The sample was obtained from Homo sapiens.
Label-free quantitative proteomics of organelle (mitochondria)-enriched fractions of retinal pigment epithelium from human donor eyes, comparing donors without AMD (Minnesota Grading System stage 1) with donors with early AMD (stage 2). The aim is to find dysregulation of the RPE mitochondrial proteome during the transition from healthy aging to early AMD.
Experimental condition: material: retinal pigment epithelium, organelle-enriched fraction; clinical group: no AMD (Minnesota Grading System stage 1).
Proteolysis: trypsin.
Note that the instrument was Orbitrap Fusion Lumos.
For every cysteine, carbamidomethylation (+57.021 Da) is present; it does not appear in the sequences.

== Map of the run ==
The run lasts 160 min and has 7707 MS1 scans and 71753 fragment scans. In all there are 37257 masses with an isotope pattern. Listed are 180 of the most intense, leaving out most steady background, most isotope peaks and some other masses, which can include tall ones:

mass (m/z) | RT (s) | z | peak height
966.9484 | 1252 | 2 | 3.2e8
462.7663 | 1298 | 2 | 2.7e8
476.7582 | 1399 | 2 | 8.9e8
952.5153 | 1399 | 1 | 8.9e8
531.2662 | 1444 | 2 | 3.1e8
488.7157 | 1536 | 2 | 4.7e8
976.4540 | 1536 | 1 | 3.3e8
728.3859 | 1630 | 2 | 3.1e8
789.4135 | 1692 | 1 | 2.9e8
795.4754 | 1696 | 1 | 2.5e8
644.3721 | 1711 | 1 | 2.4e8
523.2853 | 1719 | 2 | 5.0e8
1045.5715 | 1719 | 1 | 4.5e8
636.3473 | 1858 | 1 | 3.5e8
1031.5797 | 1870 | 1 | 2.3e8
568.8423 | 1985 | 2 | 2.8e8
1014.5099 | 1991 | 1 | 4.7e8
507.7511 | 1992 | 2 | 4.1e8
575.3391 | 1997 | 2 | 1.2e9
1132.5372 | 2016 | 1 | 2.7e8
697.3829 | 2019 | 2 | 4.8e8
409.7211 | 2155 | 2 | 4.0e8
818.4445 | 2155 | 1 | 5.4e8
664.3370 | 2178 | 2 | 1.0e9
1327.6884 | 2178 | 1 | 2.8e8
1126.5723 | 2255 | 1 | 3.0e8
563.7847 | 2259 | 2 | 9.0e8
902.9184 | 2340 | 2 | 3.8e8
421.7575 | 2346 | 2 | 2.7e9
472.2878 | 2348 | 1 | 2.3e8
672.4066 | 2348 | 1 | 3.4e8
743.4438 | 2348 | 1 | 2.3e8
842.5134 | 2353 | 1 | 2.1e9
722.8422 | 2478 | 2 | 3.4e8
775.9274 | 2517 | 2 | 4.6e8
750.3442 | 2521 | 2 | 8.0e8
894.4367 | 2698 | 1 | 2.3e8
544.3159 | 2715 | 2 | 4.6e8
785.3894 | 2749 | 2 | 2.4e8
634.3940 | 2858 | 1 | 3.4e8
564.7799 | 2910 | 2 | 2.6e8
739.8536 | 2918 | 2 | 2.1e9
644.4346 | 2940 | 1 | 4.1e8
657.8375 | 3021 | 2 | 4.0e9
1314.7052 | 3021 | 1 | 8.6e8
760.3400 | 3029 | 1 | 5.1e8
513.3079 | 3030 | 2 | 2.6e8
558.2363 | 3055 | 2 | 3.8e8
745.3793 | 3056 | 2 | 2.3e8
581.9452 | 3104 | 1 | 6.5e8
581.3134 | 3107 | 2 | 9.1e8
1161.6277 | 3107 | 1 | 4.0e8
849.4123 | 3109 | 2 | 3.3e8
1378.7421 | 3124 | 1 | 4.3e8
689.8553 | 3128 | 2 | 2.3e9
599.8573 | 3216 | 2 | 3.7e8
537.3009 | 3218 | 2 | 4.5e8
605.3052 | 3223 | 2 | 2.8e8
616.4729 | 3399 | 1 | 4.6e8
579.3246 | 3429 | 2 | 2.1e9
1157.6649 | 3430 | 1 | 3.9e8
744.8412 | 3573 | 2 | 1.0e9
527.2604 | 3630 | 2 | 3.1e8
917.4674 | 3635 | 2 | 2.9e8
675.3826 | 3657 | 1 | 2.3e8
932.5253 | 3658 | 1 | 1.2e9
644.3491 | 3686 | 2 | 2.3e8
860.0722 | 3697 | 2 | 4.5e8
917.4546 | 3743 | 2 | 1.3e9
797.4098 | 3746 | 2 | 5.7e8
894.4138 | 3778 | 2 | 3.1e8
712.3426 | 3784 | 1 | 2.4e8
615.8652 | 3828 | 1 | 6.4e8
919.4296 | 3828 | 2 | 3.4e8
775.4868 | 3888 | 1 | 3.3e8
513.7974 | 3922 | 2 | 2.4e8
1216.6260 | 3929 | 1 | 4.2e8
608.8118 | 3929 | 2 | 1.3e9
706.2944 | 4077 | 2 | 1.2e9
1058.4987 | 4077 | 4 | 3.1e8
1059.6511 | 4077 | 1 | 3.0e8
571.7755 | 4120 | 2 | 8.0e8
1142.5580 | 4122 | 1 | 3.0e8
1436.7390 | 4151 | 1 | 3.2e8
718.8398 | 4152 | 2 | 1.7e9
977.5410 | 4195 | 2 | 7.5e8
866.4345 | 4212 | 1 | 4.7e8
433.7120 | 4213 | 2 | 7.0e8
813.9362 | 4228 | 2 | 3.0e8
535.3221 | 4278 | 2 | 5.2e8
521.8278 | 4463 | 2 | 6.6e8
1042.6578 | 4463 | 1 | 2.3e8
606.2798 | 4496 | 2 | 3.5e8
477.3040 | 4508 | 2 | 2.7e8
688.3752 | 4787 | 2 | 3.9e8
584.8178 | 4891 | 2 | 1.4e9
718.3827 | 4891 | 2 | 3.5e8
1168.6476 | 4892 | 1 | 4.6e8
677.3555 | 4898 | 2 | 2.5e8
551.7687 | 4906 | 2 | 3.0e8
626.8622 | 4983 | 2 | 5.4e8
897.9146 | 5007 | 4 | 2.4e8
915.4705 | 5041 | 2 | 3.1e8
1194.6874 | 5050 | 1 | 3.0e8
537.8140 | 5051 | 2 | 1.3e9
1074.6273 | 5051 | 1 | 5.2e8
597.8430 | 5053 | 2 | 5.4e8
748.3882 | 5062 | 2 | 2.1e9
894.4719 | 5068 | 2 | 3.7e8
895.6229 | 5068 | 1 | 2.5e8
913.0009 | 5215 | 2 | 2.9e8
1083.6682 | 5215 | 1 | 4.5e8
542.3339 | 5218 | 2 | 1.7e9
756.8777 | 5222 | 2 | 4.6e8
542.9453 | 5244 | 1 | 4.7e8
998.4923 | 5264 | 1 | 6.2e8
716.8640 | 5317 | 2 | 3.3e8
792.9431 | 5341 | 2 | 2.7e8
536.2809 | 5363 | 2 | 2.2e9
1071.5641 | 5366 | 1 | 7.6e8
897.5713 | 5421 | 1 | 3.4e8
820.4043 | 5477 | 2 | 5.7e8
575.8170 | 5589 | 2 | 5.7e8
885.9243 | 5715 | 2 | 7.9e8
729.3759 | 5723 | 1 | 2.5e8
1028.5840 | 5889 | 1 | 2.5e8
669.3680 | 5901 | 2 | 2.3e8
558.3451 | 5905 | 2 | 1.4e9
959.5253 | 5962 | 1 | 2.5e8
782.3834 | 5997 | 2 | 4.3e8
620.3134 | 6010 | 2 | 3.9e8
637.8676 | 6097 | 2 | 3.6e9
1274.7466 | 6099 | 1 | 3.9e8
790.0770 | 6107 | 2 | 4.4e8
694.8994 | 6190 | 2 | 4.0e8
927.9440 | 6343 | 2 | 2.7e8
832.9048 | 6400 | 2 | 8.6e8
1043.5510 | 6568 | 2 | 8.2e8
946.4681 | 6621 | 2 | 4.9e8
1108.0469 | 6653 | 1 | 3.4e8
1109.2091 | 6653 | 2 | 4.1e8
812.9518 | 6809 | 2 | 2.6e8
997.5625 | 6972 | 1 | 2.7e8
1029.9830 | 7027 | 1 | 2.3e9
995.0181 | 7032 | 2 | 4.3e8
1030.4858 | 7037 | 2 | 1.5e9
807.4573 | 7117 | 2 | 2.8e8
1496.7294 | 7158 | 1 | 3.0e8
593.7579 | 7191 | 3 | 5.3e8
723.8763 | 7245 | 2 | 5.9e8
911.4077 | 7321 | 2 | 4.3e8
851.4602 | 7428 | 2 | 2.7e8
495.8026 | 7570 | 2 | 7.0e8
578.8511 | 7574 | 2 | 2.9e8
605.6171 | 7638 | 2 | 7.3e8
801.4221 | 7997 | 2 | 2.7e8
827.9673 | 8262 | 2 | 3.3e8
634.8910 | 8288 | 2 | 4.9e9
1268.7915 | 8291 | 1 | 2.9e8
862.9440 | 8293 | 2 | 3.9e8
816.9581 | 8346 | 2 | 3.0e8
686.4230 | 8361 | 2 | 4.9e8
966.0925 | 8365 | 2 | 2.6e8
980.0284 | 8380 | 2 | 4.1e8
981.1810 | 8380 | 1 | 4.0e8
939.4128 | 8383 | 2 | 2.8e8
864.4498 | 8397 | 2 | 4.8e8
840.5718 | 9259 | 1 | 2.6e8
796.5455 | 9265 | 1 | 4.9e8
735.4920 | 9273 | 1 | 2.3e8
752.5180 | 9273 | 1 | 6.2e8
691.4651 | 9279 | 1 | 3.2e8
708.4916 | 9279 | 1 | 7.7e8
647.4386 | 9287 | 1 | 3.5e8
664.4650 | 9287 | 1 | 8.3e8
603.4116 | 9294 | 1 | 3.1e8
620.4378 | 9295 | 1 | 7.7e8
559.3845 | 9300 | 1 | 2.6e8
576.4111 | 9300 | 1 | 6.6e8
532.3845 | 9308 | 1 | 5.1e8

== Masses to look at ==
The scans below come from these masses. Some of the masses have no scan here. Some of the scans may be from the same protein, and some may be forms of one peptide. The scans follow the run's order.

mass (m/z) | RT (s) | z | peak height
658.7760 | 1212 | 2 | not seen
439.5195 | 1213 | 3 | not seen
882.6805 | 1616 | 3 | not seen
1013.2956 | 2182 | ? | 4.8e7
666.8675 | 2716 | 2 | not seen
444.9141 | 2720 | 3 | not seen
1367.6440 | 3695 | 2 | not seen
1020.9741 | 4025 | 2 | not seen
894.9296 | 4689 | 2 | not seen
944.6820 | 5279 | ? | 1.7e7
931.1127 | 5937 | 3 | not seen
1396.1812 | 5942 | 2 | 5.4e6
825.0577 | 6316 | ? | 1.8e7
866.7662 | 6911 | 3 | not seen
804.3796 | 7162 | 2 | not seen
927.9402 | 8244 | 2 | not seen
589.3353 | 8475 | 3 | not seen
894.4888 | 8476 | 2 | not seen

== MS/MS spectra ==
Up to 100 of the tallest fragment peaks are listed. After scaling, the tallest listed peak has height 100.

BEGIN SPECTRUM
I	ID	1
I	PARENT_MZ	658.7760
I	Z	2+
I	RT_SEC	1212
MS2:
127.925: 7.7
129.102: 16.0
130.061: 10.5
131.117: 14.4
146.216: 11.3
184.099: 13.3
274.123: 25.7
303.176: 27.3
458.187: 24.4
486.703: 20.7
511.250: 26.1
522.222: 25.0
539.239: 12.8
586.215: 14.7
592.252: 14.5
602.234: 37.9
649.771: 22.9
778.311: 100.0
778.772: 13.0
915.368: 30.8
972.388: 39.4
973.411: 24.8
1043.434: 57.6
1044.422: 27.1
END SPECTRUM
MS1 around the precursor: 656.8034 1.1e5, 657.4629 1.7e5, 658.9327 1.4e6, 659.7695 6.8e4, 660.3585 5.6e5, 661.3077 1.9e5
Ranked matches:
1) LCAGHGECEAGR (99%)
Protein: Integrin beta-8 (ITGB8, P26012)
Fragment annotation:
303.176 y3
592.252 y5
778.311 y7
915.368 y8
458.187 y8++
972.388 y9
486.703 y9++
1043.434 y10
522.222 y10++
602.234 y11++
274.123 b2
539.239 b5
649.771 prec-H2O++

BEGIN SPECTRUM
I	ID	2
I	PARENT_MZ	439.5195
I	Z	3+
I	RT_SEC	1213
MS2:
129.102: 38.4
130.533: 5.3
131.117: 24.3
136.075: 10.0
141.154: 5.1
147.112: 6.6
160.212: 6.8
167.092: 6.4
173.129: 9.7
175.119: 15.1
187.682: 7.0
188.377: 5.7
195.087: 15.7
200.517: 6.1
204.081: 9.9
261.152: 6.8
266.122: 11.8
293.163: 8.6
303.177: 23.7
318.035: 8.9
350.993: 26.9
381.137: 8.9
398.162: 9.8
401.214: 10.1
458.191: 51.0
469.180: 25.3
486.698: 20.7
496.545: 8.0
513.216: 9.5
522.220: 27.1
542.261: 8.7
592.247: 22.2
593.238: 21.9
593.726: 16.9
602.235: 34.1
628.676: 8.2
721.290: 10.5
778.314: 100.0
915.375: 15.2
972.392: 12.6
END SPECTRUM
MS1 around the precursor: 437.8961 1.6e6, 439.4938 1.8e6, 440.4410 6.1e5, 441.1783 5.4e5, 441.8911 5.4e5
The same neutral mass as scan 1, in a different charge state and at about the same time. Shared peaks include that scan's y5, y7, y8, y8++, y9, y9++, y10++ and y11++.
Ranked matches:
1) LCAGHGECEAGR (99%)
Protein: Integrin beta-8 (ITGB8, P26012)
Fragment annotation:
175.119 y1
303.177 y3
592.247 y5
721.290 y6
778.314 y7
915.375 y8
458.191 y8++
972.392 y9
486.698 y9++
522.220 y10++
602.235 y11++
513.216 y10-H2O++
593.238 y11-H2O++
593.726 y11-NH3++
167.092 int. GH-CO
195.087 int. GH
266.122 int. AGH

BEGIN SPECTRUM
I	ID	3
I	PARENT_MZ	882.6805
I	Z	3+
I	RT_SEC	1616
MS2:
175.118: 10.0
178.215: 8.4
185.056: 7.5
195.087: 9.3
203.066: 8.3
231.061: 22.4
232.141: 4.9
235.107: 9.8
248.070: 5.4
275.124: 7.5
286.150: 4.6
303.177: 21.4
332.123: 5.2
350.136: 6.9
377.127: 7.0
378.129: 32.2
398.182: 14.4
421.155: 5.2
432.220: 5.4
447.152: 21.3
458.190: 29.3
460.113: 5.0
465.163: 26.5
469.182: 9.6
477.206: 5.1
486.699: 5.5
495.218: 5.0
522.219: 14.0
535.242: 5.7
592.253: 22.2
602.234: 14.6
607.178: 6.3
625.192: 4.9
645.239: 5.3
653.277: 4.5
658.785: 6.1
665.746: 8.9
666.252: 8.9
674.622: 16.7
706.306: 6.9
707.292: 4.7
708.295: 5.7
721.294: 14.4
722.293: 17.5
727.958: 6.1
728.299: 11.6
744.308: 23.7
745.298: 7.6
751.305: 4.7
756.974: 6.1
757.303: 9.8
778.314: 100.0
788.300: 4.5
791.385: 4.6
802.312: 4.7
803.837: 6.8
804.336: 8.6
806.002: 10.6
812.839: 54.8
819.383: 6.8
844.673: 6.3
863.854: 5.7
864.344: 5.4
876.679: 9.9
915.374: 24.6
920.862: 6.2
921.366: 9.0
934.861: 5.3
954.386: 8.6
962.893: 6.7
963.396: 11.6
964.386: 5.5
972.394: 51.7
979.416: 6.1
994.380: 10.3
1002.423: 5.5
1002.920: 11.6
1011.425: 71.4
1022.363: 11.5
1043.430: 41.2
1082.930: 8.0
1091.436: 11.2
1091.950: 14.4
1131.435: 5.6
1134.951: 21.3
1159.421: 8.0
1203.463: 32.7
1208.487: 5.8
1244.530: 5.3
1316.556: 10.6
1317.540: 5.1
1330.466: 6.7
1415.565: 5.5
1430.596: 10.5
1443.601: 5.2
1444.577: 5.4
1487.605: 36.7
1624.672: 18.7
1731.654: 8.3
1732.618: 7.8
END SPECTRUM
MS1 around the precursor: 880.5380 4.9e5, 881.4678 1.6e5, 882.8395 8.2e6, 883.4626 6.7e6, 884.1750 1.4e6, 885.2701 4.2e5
Compared with scan 1, the neutral mass is about 1329.48 Da heavier. The peaks in common include that scan's y7, y8, y8++, y9, y9++, y10, y10++ and y11++.
Ranked matches:
1) DDFSCPYHHGNLCAGHGECEAGR (99%)
Protein: Integrin beta-8 (ITGB8, P26012)
Fragment annotation:
175.118 y1
232.141 y2
303.177 y3
432.220 y4
592.253 y5
721.294 y6
778.314 y7
915.374 y8
458.190 y8++
972.394 y9
486.699 y9++
1043.430 y10
522.219 y10++
1203.463 y11
602.234 y11++
1316.556 y12
658.785 y12++
1430.596 y13
1487.605 y14
744.308 y14++
1624.672 y15
812.839 y15++
962.893 y17++
1011.425 y18++
1091.436 y19++
1134.951 y20++
756.974 y20+++
1208.487 y21++
806.002 y21+++
231.061 b2
378.129 b3
465.163 b4
625.192 b5
1022.363 b8
1159.421 b9
1330.466 b11
665.746 b11++
722.293 b12++
802.312 b13++
1731.654 b15
934.861 b16++
286.150 y3-NH3
954.386 y9-H2O
707.292 y13-NH3++
803.837 y15-H2O++
804.336 y15-NH3++
1002.423 y18-H2O++
1002.920 y18-NH3++
1082.930 y19-NH3++
447.152 b4-H2O
607.178 b5-H2O
203.066 a2
350.136 a3
1131.435 a9
876.679 prec-H2O+++
195.087 int. HG
235.107 int. FS
248.070 int. SC
275.124 int. HH
398.182 int. PYH
421.155 int. CPY
535.242 int. PYHH
706.306 int. PYHHGN
666.252 b11++ 13C
757.303 y20+++ 13C
963.396 y17++ 13C

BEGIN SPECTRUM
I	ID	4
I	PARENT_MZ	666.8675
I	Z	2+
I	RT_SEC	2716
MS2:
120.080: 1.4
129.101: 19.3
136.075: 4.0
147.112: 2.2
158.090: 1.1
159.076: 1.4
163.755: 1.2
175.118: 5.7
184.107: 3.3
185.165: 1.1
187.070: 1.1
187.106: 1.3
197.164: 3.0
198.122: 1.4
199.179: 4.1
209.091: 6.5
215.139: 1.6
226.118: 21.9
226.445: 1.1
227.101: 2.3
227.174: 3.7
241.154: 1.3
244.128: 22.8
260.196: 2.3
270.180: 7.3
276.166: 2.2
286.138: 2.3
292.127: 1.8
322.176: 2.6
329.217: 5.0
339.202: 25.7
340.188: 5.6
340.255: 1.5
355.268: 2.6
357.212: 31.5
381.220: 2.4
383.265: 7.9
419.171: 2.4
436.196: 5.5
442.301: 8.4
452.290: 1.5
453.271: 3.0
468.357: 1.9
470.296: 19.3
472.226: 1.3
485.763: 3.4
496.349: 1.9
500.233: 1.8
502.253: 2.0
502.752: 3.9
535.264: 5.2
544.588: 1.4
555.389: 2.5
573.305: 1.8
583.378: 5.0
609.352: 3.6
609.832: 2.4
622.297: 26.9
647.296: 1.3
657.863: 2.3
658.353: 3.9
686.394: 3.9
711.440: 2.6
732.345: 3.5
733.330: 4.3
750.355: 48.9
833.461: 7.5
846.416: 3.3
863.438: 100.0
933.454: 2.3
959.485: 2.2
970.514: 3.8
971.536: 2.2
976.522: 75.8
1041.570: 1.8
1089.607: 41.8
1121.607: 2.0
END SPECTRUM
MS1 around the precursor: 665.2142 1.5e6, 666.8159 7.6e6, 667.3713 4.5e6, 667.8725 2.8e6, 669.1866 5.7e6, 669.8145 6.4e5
Ranked matches:
1) DKLILQSVCTR (99%)
Protein: Integrin beta-8 (ITGB8, P26012)
Fragment annotation:
175.118 y1
276.166 y2
436.196 y3
535.264 y4
622.297 y5
750.355 y6
863.438 y7
976.522 y8
1089.607 y9
609.352 y10++
244.128 b2
357.212 b3
470.296 b4
583.378 b5
711.440 b6
158.090 y1-NH3
419.171 y3-NH3
732.345 y6-H2O
733.330 y6-NH3
846.416 y7-NH3
226.118 b2-H2O
227.101 b2-NH3
339.202 b3-H2O
340.188 b3-NH3
452.290 b4-H2O
453.271 b4-NH3
329.217 a3
442.301 a4
555.389 a5
657.863 prec-H2O++
658.353 prec-NH3++
187.106 int. SV
199.179 int. LI-CO
227.174 int. LI
355.268 int. KLI
468.357 int. KLIL
Looks chimeric with: AGYAHFLNVQGR, charge 2, m/z 666.84; its peaks: b3 292.127, y5 573.305, b6 647.296, y6 686.394, y7 833.461, y8 970.514

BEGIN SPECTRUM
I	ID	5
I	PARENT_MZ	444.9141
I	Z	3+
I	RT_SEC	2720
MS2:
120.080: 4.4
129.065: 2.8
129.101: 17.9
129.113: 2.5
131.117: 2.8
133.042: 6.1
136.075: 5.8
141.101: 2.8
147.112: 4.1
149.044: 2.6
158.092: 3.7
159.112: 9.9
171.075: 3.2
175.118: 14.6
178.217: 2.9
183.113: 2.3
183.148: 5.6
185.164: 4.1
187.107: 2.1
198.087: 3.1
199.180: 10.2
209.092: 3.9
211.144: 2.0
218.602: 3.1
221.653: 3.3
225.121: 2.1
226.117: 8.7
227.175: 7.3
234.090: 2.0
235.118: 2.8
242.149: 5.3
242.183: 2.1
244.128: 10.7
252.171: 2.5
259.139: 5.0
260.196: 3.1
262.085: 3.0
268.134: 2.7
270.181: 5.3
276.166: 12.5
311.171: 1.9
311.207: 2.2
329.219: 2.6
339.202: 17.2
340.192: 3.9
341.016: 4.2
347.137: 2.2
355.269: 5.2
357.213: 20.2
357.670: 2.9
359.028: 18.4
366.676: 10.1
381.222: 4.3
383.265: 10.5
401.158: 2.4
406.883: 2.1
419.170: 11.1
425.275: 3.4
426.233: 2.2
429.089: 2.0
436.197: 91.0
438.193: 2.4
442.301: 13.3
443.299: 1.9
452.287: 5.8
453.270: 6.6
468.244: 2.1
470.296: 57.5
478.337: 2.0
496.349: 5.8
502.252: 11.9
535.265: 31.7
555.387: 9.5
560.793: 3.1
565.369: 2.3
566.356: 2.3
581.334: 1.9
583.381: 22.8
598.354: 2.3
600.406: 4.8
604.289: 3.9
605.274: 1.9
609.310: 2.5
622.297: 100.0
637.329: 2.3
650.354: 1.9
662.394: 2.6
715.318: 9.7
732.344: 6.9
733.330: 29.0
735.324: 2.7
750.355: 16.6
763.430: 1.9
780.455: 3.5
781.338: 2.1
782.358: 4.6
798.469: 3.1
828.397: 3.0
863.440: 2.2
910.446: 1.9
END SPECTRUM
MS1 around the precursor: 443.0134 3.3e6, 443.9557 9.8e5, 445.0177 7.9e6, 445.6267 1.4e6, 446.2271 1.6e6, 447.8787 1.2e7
Same neutral mass as scan 4, at another charge and at about the same time. The peaks in common include that scan's b5, y1, y2, y3, y4, y5, y6 and y7.
Ranked matches:
1) DKLILQSVCTR (99%)
Protein: Integrin beta-8 (ITGB8, P26012)
Fragment annotation:
175.118 y1
276.166 y2
436.197 y3
218.602 y3++
535.265 y4
268.134 y4++
622.297 y5
750.355 y6
863.440 y7
244.128 b2
357.213 b3
470.296 b4
583.381 b5
798.469 b7
158.092 y1-NH3
259.139 y2-NH3
419.170 y3-NH3
604.289 y5-H2O
605.274 y5-NH3
732.344 y6-H2O
733.330 y6-NH3
366.676 y6-H2O++
226.117 b2-H2O
339.202 b3-H2O
452.287 b4-H2O
453.270 b4-NH3
565.369 b5-H2O
566.356 b5-NH3
780.455 b7-H2O
329.219 a3
442.301 a4
555.387 a5
159.112 int. SV-CO
187.107 int. SV
199.180 int. LI-CO
227.175 int. LI
234.090 int. CT-CO
242.149 int. LQ
262.085 int. CT
347.137 int. SVC
355.269 int. KLI
129.113 imm R
133.042 imm C(cam)

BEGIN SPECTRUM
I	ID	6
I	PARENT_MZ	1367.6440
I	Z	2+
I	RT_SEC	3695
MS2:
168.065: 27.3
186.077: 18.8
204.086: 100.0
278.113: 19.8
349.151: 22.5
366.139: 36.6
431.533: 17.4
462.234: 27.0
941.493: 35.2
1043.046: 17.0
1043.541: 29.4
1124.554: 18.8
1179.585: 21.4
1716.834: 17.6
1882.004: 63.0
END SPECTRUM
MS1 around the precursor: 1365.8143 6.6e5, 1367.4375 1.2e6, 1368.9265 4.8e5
Ranked matches:
1) NYAIIKPIGFN(+1054.37)ETAK selected as M+1 (90%)
Protein: Integrin beta-8 (ITGB8, P26012)
Fragment annotation:
278.113 b2
349.151 b3
462.234 b4
168.065 HexNAc-2H2O
186.077 HexNAc-H2O
204.086 HexNAc
366.139 HexHexNAc
941.493 Y1++
1043.046 Y2++
1882.004 Y1
1043.541 Y2++ 13C

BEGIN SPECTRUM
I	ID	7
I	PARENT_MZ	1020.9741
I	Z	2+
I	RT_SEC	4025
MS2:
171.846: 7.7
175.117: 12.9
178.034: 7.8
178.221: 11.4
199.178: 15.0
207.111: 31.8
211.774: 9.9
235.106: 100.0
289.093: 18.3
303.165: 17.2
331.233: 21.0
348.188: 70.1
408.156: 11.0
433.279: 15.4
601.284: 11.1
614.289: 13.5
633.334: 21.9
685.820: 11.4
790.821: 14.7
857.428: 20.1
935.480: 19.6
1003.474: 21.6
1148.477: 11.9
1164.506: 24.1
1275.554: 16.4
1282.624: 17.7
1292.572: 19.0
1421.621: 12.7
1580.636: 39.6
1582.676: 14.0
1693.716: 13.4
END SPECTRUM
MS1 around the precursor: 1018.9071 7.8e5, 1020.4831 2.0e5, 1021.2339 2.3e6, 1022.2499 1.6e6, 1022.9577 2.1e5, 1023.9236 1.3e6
Ranked matches:
1) YALICQQCFSHNGMALK (90%)
Protein: Endoplasmic reticulum junction formation protein lunapark (LNPK, Q9C0E8)
Fragment annotation:
331.233 y3
633.334 y6
857.428 y8
1164.506 y10
1292.572 y11
1580.636 y13
790.821 y13++
235.106 b2
348.188 b3
1275.554 y11-NH3
207.111 a2
289.093 int. CQ

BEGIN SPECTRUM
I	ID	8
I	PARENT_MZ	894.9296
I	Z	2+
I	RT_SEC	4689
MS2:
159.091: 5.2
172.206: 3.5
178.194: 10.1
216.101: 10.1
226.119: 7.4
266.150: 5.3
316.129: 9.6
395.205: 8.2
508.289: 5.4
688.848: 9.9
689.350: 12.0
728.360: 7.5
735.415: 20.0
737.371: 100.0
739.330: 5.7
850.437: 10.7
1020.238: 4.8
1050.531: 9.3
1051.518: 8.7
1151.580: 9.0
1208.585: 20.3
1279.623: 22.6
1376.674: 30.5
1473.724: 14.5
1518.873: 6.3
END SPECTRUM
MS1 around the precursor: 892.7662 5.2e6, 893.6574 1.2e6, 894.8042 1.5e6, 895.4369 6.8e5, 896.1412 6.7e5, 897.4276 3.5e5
Ranked matches:
1) WEPPAGTAEDQVLGYR (99%)
Protein: Receptor-type tyrosine-protein phosphatase S (PTPRS, Q13332)
Fragment annotation:
395.205 y3
508.289 y4
735.415 y6
850.437 y7
1050.531 y9
1151.580 y10
1208.585 y11
1279.623 y12
1376.674 y13
688.848 y13++
1473.724 y14
737.371 y14++
316.129 b2
739.330 b7
728.360 y14-H2O++
226.119 int. PAG
266.150 int. PPA
159.091 imm W
689.350 y13++ 13C

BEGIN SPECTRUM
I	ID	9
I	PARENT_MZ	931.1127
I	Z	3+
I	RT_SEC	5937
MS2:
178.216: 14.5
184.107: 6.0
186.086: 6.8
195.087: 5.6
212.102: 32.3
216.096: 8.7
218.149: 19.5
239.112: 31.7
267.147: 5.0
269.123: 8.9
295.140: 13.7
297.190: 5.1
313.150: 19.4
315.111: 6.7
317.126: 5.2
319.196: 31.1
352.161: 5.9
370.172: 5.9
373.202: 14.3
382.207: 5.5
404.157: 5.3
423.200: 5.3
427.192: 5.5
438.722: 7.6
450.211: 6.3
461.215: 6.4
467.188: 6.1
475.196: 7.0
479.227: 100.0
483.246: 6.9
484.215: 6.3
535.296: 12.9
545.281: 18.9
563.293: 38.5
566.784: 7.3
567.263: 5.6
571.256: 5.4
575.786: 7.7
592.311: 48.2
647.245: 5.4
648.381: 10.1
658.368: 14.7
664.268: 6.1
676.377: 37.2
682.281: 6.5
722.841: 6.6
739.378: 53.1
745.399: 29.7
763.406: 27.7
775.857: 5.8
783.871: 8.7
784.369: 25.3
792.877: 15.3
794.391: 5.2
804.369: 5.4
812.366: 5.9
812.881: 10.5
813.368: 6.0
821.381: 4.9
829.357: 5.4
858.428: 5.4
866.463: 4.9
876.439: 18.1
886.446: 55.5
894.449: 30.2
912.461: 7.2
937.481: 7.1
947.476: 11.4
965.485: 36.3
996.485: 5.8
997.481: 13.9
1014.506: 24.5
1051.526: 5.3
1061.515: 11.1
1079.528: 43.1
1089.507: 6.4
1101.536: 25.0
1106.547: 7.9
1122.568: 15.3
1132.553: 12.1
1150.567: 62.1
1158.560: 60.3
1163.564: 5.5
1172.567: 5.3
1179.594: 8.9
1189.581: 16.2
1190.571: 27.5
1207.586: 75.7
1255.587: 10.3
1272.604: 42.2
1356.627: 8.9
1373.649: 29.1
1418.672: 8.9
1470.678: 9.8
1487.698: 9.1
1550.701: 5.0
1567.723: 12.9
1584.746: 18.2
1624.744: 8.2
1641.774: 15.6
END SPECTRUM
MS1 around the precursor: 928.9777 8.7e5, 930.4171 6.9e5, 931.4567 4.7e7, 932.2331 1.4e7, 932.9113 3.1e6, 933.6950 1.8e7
Ranked matches:
1) HTGPGILSMANAGPNTNGSQFFICTAK (99%)
Protein: Peptidyl-prolyl cis-trans isomerase A (PPIA, P62937)
Fragment annotation:
218.149 y2
319.196 y3
479.227 y4
592.311 y5
739.378 y6
886.446 y7
1014.506 y8
1101.536 y9
1158.560 y10
1272.604 y11
1373.649 y12
1487.698 y13
1584.746 y14
792.877 y14++
1641.774 y15
821.381 y15++
239.112 b2
450.211 b5
563.293 b6
676.377 b7
763.406 b8
382.207 b8++
894.449 b9
965.485 b10
483.246 b10++
1079.528 b11
1150.567 b12
575.786 b12++
1207.586 b13
1418.672 b15
461.215 y4-H2O
997.481 y8-NH3
1356.627 y12-NH3
1470.678 y13-NH3
1567.723 y14-NH3
783.871 y14-H2O++
784.369 y14-NH3++
1624.744 y15-NH3
545.281 b6-H2O
658.368 b7-H2O
745.399 b8-H2O
373.202 b8-H2O++
876.439 b9-H2O
438.722 b9-H2O++
947.476 b10-H2O
1061.515 b11-H2O
1132.553 b12-H2O
566.784 b12-H2O++
1189.581 b13-H2O
1190.571 b13-NH3
535.296 a6
648.381 a7
1051.526 a11
1122.568 a12
1179.594 a13
184.107 int. PN-CO
186.086 int. AN
212.102 int. PN
216.096 int. NT
269.123 int. GPN
295.140 int. PNT-H2O
313.150 int. PNT
317.126 int. MAN
370.172 int. GPNT
404.157 int. SMAN
423.200 int. QFF
427.192 int. PNTN
484.215 int. PNTNG

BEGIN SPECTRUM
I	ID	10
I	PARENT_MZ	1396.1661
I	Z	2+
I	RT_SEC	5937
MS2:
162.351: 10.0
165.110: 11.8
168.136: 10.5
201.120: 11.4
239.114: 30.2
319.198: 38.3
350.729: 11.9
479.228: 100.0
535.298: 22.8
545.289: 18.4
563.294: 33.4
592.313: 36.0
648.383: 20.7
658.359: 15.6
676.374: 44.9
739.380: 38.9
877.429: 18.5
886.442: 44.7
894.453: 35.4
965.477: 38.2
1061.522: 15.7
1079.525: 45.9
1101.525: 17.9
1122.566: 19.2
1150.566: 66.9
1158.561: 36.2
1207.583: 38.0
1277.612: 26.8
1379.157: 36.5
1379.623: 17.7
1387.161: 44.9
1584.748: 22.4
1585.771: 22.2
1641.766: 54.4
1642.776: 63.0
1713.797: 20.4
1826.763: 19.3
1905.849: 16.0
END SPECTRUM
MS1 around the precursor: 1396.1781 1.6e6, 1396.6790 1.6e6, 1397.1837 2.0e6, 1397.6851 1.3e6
The same neutral mass as scan 9, at another charge and at about the same time. The peaks in common include scan 9's y3, y4, y5, y6, y7, y10, y14 and y15.
Ranked matches:
1) HTGPGILSMANAGPNTNGSQFFICTAK (99%)
Protein: Peptidyl-prolyl cis-trans isomerase A (PPIA, P62937)
Fragment annotation:
319.198 y3
479.228 y4
592.313 y5
739.380 y6
886.442 y7
1158.561 y10
1584.748 y14
1641.766 y15
239.114 b2
563.294 b6
676.374 b7
894.453 b9
965.477 b10
1079.525 b11
1150.566 b12
1207.583 b13
1061.522 b11-H2O
535.298 a6
648.383 a7
1122.566 a12
1387.161 prec-H2O++
1642.776 y15 13C

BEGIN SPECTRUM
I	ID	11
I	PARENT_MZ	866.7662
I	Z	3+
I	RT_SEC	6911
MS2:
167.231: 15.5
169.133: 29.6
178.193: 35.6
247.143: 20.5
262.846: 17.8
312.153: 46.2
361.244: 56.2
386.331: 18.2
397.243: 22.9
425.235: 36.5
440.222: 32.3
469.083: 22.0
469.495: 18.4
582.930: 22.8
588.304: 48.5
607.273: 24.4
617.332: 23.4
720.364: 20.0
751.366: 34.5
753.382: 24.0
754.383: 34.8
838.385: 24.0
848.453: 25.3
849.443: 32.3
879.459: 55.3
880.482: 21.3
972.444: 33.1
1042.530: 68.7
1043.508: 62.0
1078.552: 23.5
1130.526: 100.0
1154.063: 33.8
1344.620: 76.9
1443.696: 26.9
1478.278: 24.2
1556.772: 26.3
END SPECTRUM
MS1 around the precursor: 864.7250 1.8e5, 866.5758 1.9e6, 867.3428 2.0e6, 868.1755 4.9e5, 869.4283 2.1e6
Ranked matches:
1) KYPVDLYYLVDVSASMHNNIEK (90%)
Protein: Integrin beta-8 (ITGB8, P26012)
Fragment annotation:
617.332 y5
754.383 y6
972.444 y8
1043.508 y9
1130.526 y10
1344.620 y12
1443.696 y13
1556.772 y14
1154.063 y20++
879.459 b7
1042.530 b8
312.153 int. PVD
588.304 int. PVDLY
751.366 int. PVDLYY

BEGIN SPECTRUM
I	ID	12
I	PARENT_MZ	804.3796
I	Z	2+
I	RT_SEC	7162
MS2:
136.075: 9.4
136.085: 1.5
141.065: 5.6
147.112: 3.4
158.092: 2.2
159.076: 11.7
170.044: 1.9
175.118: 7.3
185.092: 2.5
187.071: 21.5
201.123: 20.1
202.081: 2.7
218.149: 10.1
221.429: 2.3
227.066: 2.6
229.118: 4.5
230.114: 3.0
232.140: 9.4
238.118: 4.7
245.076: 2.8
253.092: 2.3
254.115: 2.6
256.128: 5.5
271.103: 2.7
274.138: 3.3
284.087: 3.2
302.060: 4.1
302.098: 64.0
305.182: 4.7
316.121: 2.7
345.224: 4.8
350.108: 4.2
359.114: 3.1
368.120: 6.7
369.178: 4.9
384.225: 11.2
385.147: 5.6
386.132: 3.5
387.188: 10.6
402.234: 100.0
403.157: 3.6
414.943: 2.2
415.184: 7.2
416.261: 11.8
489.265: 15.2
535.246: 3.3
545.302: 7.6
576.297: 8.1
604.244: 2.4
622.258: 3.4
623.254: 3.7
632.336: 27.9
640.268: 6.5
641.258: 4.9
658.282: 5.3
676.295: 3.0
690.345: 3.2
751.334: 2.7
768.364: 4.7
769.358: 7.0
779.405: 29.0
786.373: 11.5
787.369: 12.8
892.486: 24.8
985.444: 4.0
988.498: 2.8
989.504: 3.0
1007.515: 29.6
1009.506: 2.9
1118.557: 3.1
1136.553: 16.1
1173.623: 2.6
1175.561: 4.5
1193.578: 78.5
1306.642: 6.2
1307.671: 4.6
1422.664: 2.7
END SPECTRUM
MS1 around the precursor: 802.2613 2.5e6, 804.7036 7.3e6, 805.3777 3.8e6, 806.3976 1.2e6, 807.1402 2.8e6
Ranked matches:
1) GEDIGEDLFSEALGR (99%)
Protein: GH3 domain-containing protein (GHDC, Q8N2G8)
Fragment annotation:
175.118 y1
232.140 y2
345.224 y3
416.261 y4
545.302 y5
632.336 y6
779.405 y7
892.486 y8
1007.515 y9
1136.553 y10
1193.578 y11
187.071 b2
302.098 b3
415.184 b4
158.092 y1-NH3
989.504 y9-H2O
1118.557 y10-H2O
1175.561 y11-H2O
284.087 b3-H2O
159.076 a2
387.188 a4
201.123 int. DI-CO
227.066 int. ED-H2O
229.118 int. DI
245.076 int. ED

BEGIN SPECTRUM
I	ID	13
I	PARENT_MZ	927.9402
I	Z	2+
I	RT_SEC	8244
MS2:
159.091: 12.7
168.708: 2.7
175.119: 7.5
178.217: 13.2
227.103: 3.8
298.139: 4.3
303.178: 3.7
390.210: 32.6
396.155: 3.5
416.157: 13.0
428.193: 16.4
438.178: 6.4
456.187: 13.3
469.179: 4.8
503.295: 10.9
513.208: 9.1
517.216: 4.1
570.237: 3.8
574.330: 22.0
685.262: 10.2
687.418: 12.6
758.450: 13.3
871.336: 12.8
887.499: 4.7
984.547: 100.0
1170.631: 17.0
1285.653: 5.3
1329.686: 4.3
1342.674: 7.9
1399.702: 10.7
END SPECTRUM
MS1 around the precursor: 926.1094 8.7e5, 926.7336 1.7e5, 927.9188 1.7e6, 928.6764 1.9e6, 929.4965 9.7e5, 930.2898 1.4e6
Ranked matches:
1) (-17.03)-QGTWGGDWPEALAISQR (99%)
Protein: IgG receptor FcRn large subunit p51 (FCGRT, P55899)
Fragment annotation:
175.119 y1
303.178 y2
390.210 y3
503.295 y4
574.330 y5
687.418 y6
758.450 y7
887.499 y8
984.547 y9
1170.631 y10
1285.653 y11
1342.674 y12
1399.702 y13
456.187 b4
513.208 b5
570.237 b6
685.262 b7
871.336 b8
438.178 b4-H2O
428.193 a4
227.103 int. PE
298.139 int. PEA
416.157 int. WGGD
159.091 imm W

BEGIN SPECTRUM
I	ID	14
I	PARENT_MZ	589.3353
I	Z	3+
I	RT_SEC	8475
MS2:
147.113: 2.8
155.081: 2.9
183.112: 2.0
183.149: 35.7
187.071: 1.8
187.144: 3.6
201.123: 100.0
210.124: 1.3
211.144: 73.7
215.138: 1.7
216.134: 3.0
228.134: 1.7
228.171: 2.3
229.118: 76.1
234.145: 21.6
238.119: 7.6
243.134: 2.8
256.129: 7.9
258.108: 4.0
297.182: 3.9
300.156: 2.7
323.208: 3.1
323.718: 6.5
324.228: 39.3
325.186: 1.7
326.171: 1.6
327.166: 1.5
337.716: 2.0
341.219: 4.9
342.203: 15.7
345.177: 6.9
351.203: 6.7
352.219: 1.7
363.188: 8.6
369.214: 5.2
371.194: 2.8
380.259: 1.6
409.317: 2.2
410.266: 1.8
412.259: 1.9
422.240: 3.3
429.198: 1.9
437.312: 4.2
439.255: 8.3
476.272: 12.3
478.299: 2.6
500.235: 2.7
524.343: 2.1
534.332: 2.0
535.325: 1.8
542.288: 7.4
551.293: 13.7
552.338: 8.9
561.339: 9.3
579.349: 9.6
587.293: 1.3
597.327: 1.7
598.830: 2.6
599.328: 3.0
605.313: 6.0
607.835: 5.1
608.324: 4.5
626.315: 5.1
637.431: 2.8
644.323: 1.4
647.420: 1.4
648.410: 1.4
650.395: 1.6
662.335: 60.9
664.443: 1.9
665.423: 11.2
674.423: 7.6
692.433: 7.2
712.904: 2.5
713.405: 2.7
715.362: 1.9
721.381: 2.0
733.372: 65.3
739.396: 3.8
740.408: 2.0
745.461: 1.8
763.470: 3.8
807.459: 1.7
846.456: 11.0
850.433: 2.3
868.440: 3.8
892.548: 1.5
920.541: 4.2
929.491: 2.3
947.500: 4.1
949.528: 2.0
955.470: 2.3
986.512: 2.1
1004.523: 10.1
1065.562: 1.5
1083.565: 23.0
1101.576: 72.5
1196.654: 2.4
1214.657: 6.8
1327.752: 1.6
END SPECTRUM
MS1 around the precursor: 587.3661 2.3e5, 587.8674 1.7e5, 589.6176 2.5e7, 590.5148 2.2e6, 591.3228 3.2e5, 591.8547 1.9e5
Ranked matches:
1) DLLPLLPGTIAGEIESK (99%)
Protein: Integrin beta-8 (ITGB8, P26012)
Fragment annotation:
147.113 y1
234.145 y2
363.188 y3
476.272 y4
605.313 y5
662.335 y6
733.372 y7
846.456 y8
947.500 y9
1004.523 y10
1101.576 y11
551.293 y11++
1214.657 y12
607.835 y12++
1327.752 y13
712.904 y14++
229.118 b2
342.203 b3
439.255 b4
552.338 b5
665.423 b6
920.541 b9
216.134 y2-H2O
345.177 y3-H2O
644.323 y6-H2O
715.362 y7-H2O
929.491 y9-H2O
986.512 y10-H2O
1083.565 y11-H2O
542.288 y11-H2O++
1196.654 y12-H2O
598.830 y12-H2O++
534.332 b5-H2O
201.123 a2
524.343 a5
637.431 a6
892.548 a9
155.081 int. PG
183.149 int. LP-CO
187.071 int. GE
187.144 int. TI-CO
211.144 int. LP
215.138 int. TI
238.119 int. PGT-H2O
243.134 int. EI
256.129 int. PGT
258.108 int. AGE
300.156 int. GEI
324.228 int. LLP
369.214 int. LPGT
371.194 int. IAGE
429.198 int. GEIE
437.312 int. LLPL
478.299 int. PLLPG
579.349 int. PLLPGT
599.328 y12-H2O++ 13C
713.405 y14++ 13C

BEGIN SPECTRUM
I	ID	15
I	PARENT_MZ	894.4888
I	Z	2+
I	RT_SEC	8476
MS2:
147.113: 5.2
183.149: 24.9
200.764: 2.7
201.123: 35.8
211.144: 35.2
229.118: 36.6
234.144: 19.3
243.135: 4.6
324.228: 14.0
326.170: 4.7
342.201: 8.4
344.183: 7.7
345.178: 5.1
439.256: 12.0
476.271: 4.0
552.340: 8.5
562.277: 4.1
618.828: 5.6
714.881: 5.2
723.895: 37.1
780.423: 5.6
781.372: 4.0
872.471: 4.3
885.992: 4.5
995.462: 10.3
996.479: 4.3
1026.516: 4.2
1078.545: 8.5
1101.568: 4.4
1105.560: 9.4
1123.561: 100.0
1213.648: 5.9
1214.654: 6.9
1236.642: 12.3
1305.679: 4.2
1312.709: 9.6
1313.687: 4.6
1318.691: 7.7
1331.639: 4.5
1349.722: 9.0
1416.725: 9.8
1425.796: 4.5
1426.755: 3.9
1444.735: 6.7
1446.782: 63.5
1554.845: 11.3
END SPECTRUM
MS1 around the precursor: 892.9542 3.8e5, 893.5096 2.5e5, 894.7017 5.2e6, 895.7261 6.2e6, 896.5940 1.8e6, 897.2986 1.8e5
Compared with scan 14, this peptide measures about 21.98 Da heavier. Recurring here: scan 14's b2, b3, b4, b5, y1, y2 and y4. Shifted by that mass, divided by the ion's charge: that scan's y10 to 1026.516, y11 to 1123.561, y11++ to 562.277, y12 to 1236.642, y12++ to 618.828.
Ranked matches:
1) DLLPLLPGTIAGEIESK, carrying a sodium ion in place of a proton (+21.982 Da) at an undetermined site (90%)
Protein: Integrin beta-8 (ITGB8, P26012)
Fragment annotation:
147.113 y1
234.144 y2
476.271 y4
1026.516 y10
1123.561 y11
562.277 y11++
1236.642 y12
618.828 y12++
1349.722 y13
1446.782 y14
723.895 y14++
229.118 b2
342.201 b3
439.256 b4
552.340 b5
1312.709 b13
1425.796 b14
1554.845 b15
345.178 y3-H2O
1105.560 y11-H2O
714.881 y14-H2O++
201.123 a2
183.149 int. LP-CO
211.144 int. LP
243.135 int. IE
324.228 int. LLP

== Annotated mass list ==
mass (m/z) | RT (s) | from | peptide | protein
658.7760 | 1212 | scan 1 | LCAGHGECEAGR | ITGB8
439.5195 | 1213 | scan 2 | LCAGHGECEAGR | ITGB8
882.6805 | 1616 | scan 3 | DDFSCPYHHGNLCAGHGECEAGR | ITGB8
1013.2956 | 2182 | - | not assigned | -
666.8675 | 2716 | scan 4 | DKLILQSVCTR | ITGB8
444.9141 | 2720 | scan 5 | DKLILQSVCTR | ITGB8
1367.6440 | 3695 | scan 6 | NYAIIKPIGFN(+1054.37)ETAK selected as M+1 | ITGB8
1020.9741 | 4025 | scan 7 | YALICQQCFSHNGMALK | LNPK
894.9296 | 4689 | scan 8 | WEPPAGTAEDQVLGYR | PTPRS
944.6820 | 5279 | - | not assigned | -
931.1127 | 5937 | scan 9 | HTGPGILSMANAGPNTNGSQFFICTAK | PPIA
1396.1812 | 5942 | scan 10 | HTGPGILSMANAGPNTNGSQFFICTAK | PPIA
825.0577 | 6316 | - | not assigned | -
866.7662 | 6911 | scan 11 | KYPVDLYYLVDVSASMHNNIEK | ITGB8
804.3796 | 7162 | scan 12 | GEDIGEDLFSEALGR | GHDC
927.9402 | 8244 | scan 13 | (-17.03)-QGTWGGDWPEALAISQR | FCGRT
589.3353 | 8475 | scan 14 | DLLPLLPGTIAGEIESK | ITGB8
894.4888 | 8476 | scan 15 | DLLPLLPGTIAGEIESK + a sodium ion in place of a proton (+21.982 Da) (site open) | ITGB8

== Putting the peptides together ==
- Scans 1, 2, 3, 4, 5, 6, 11, 14 and 15: 6 peptides of Integrin beta-8 (ITGB8, P26012). These scans cover residues 144-165, 353-369, 446-460, 549-571 and 730-740 of its 769 residues.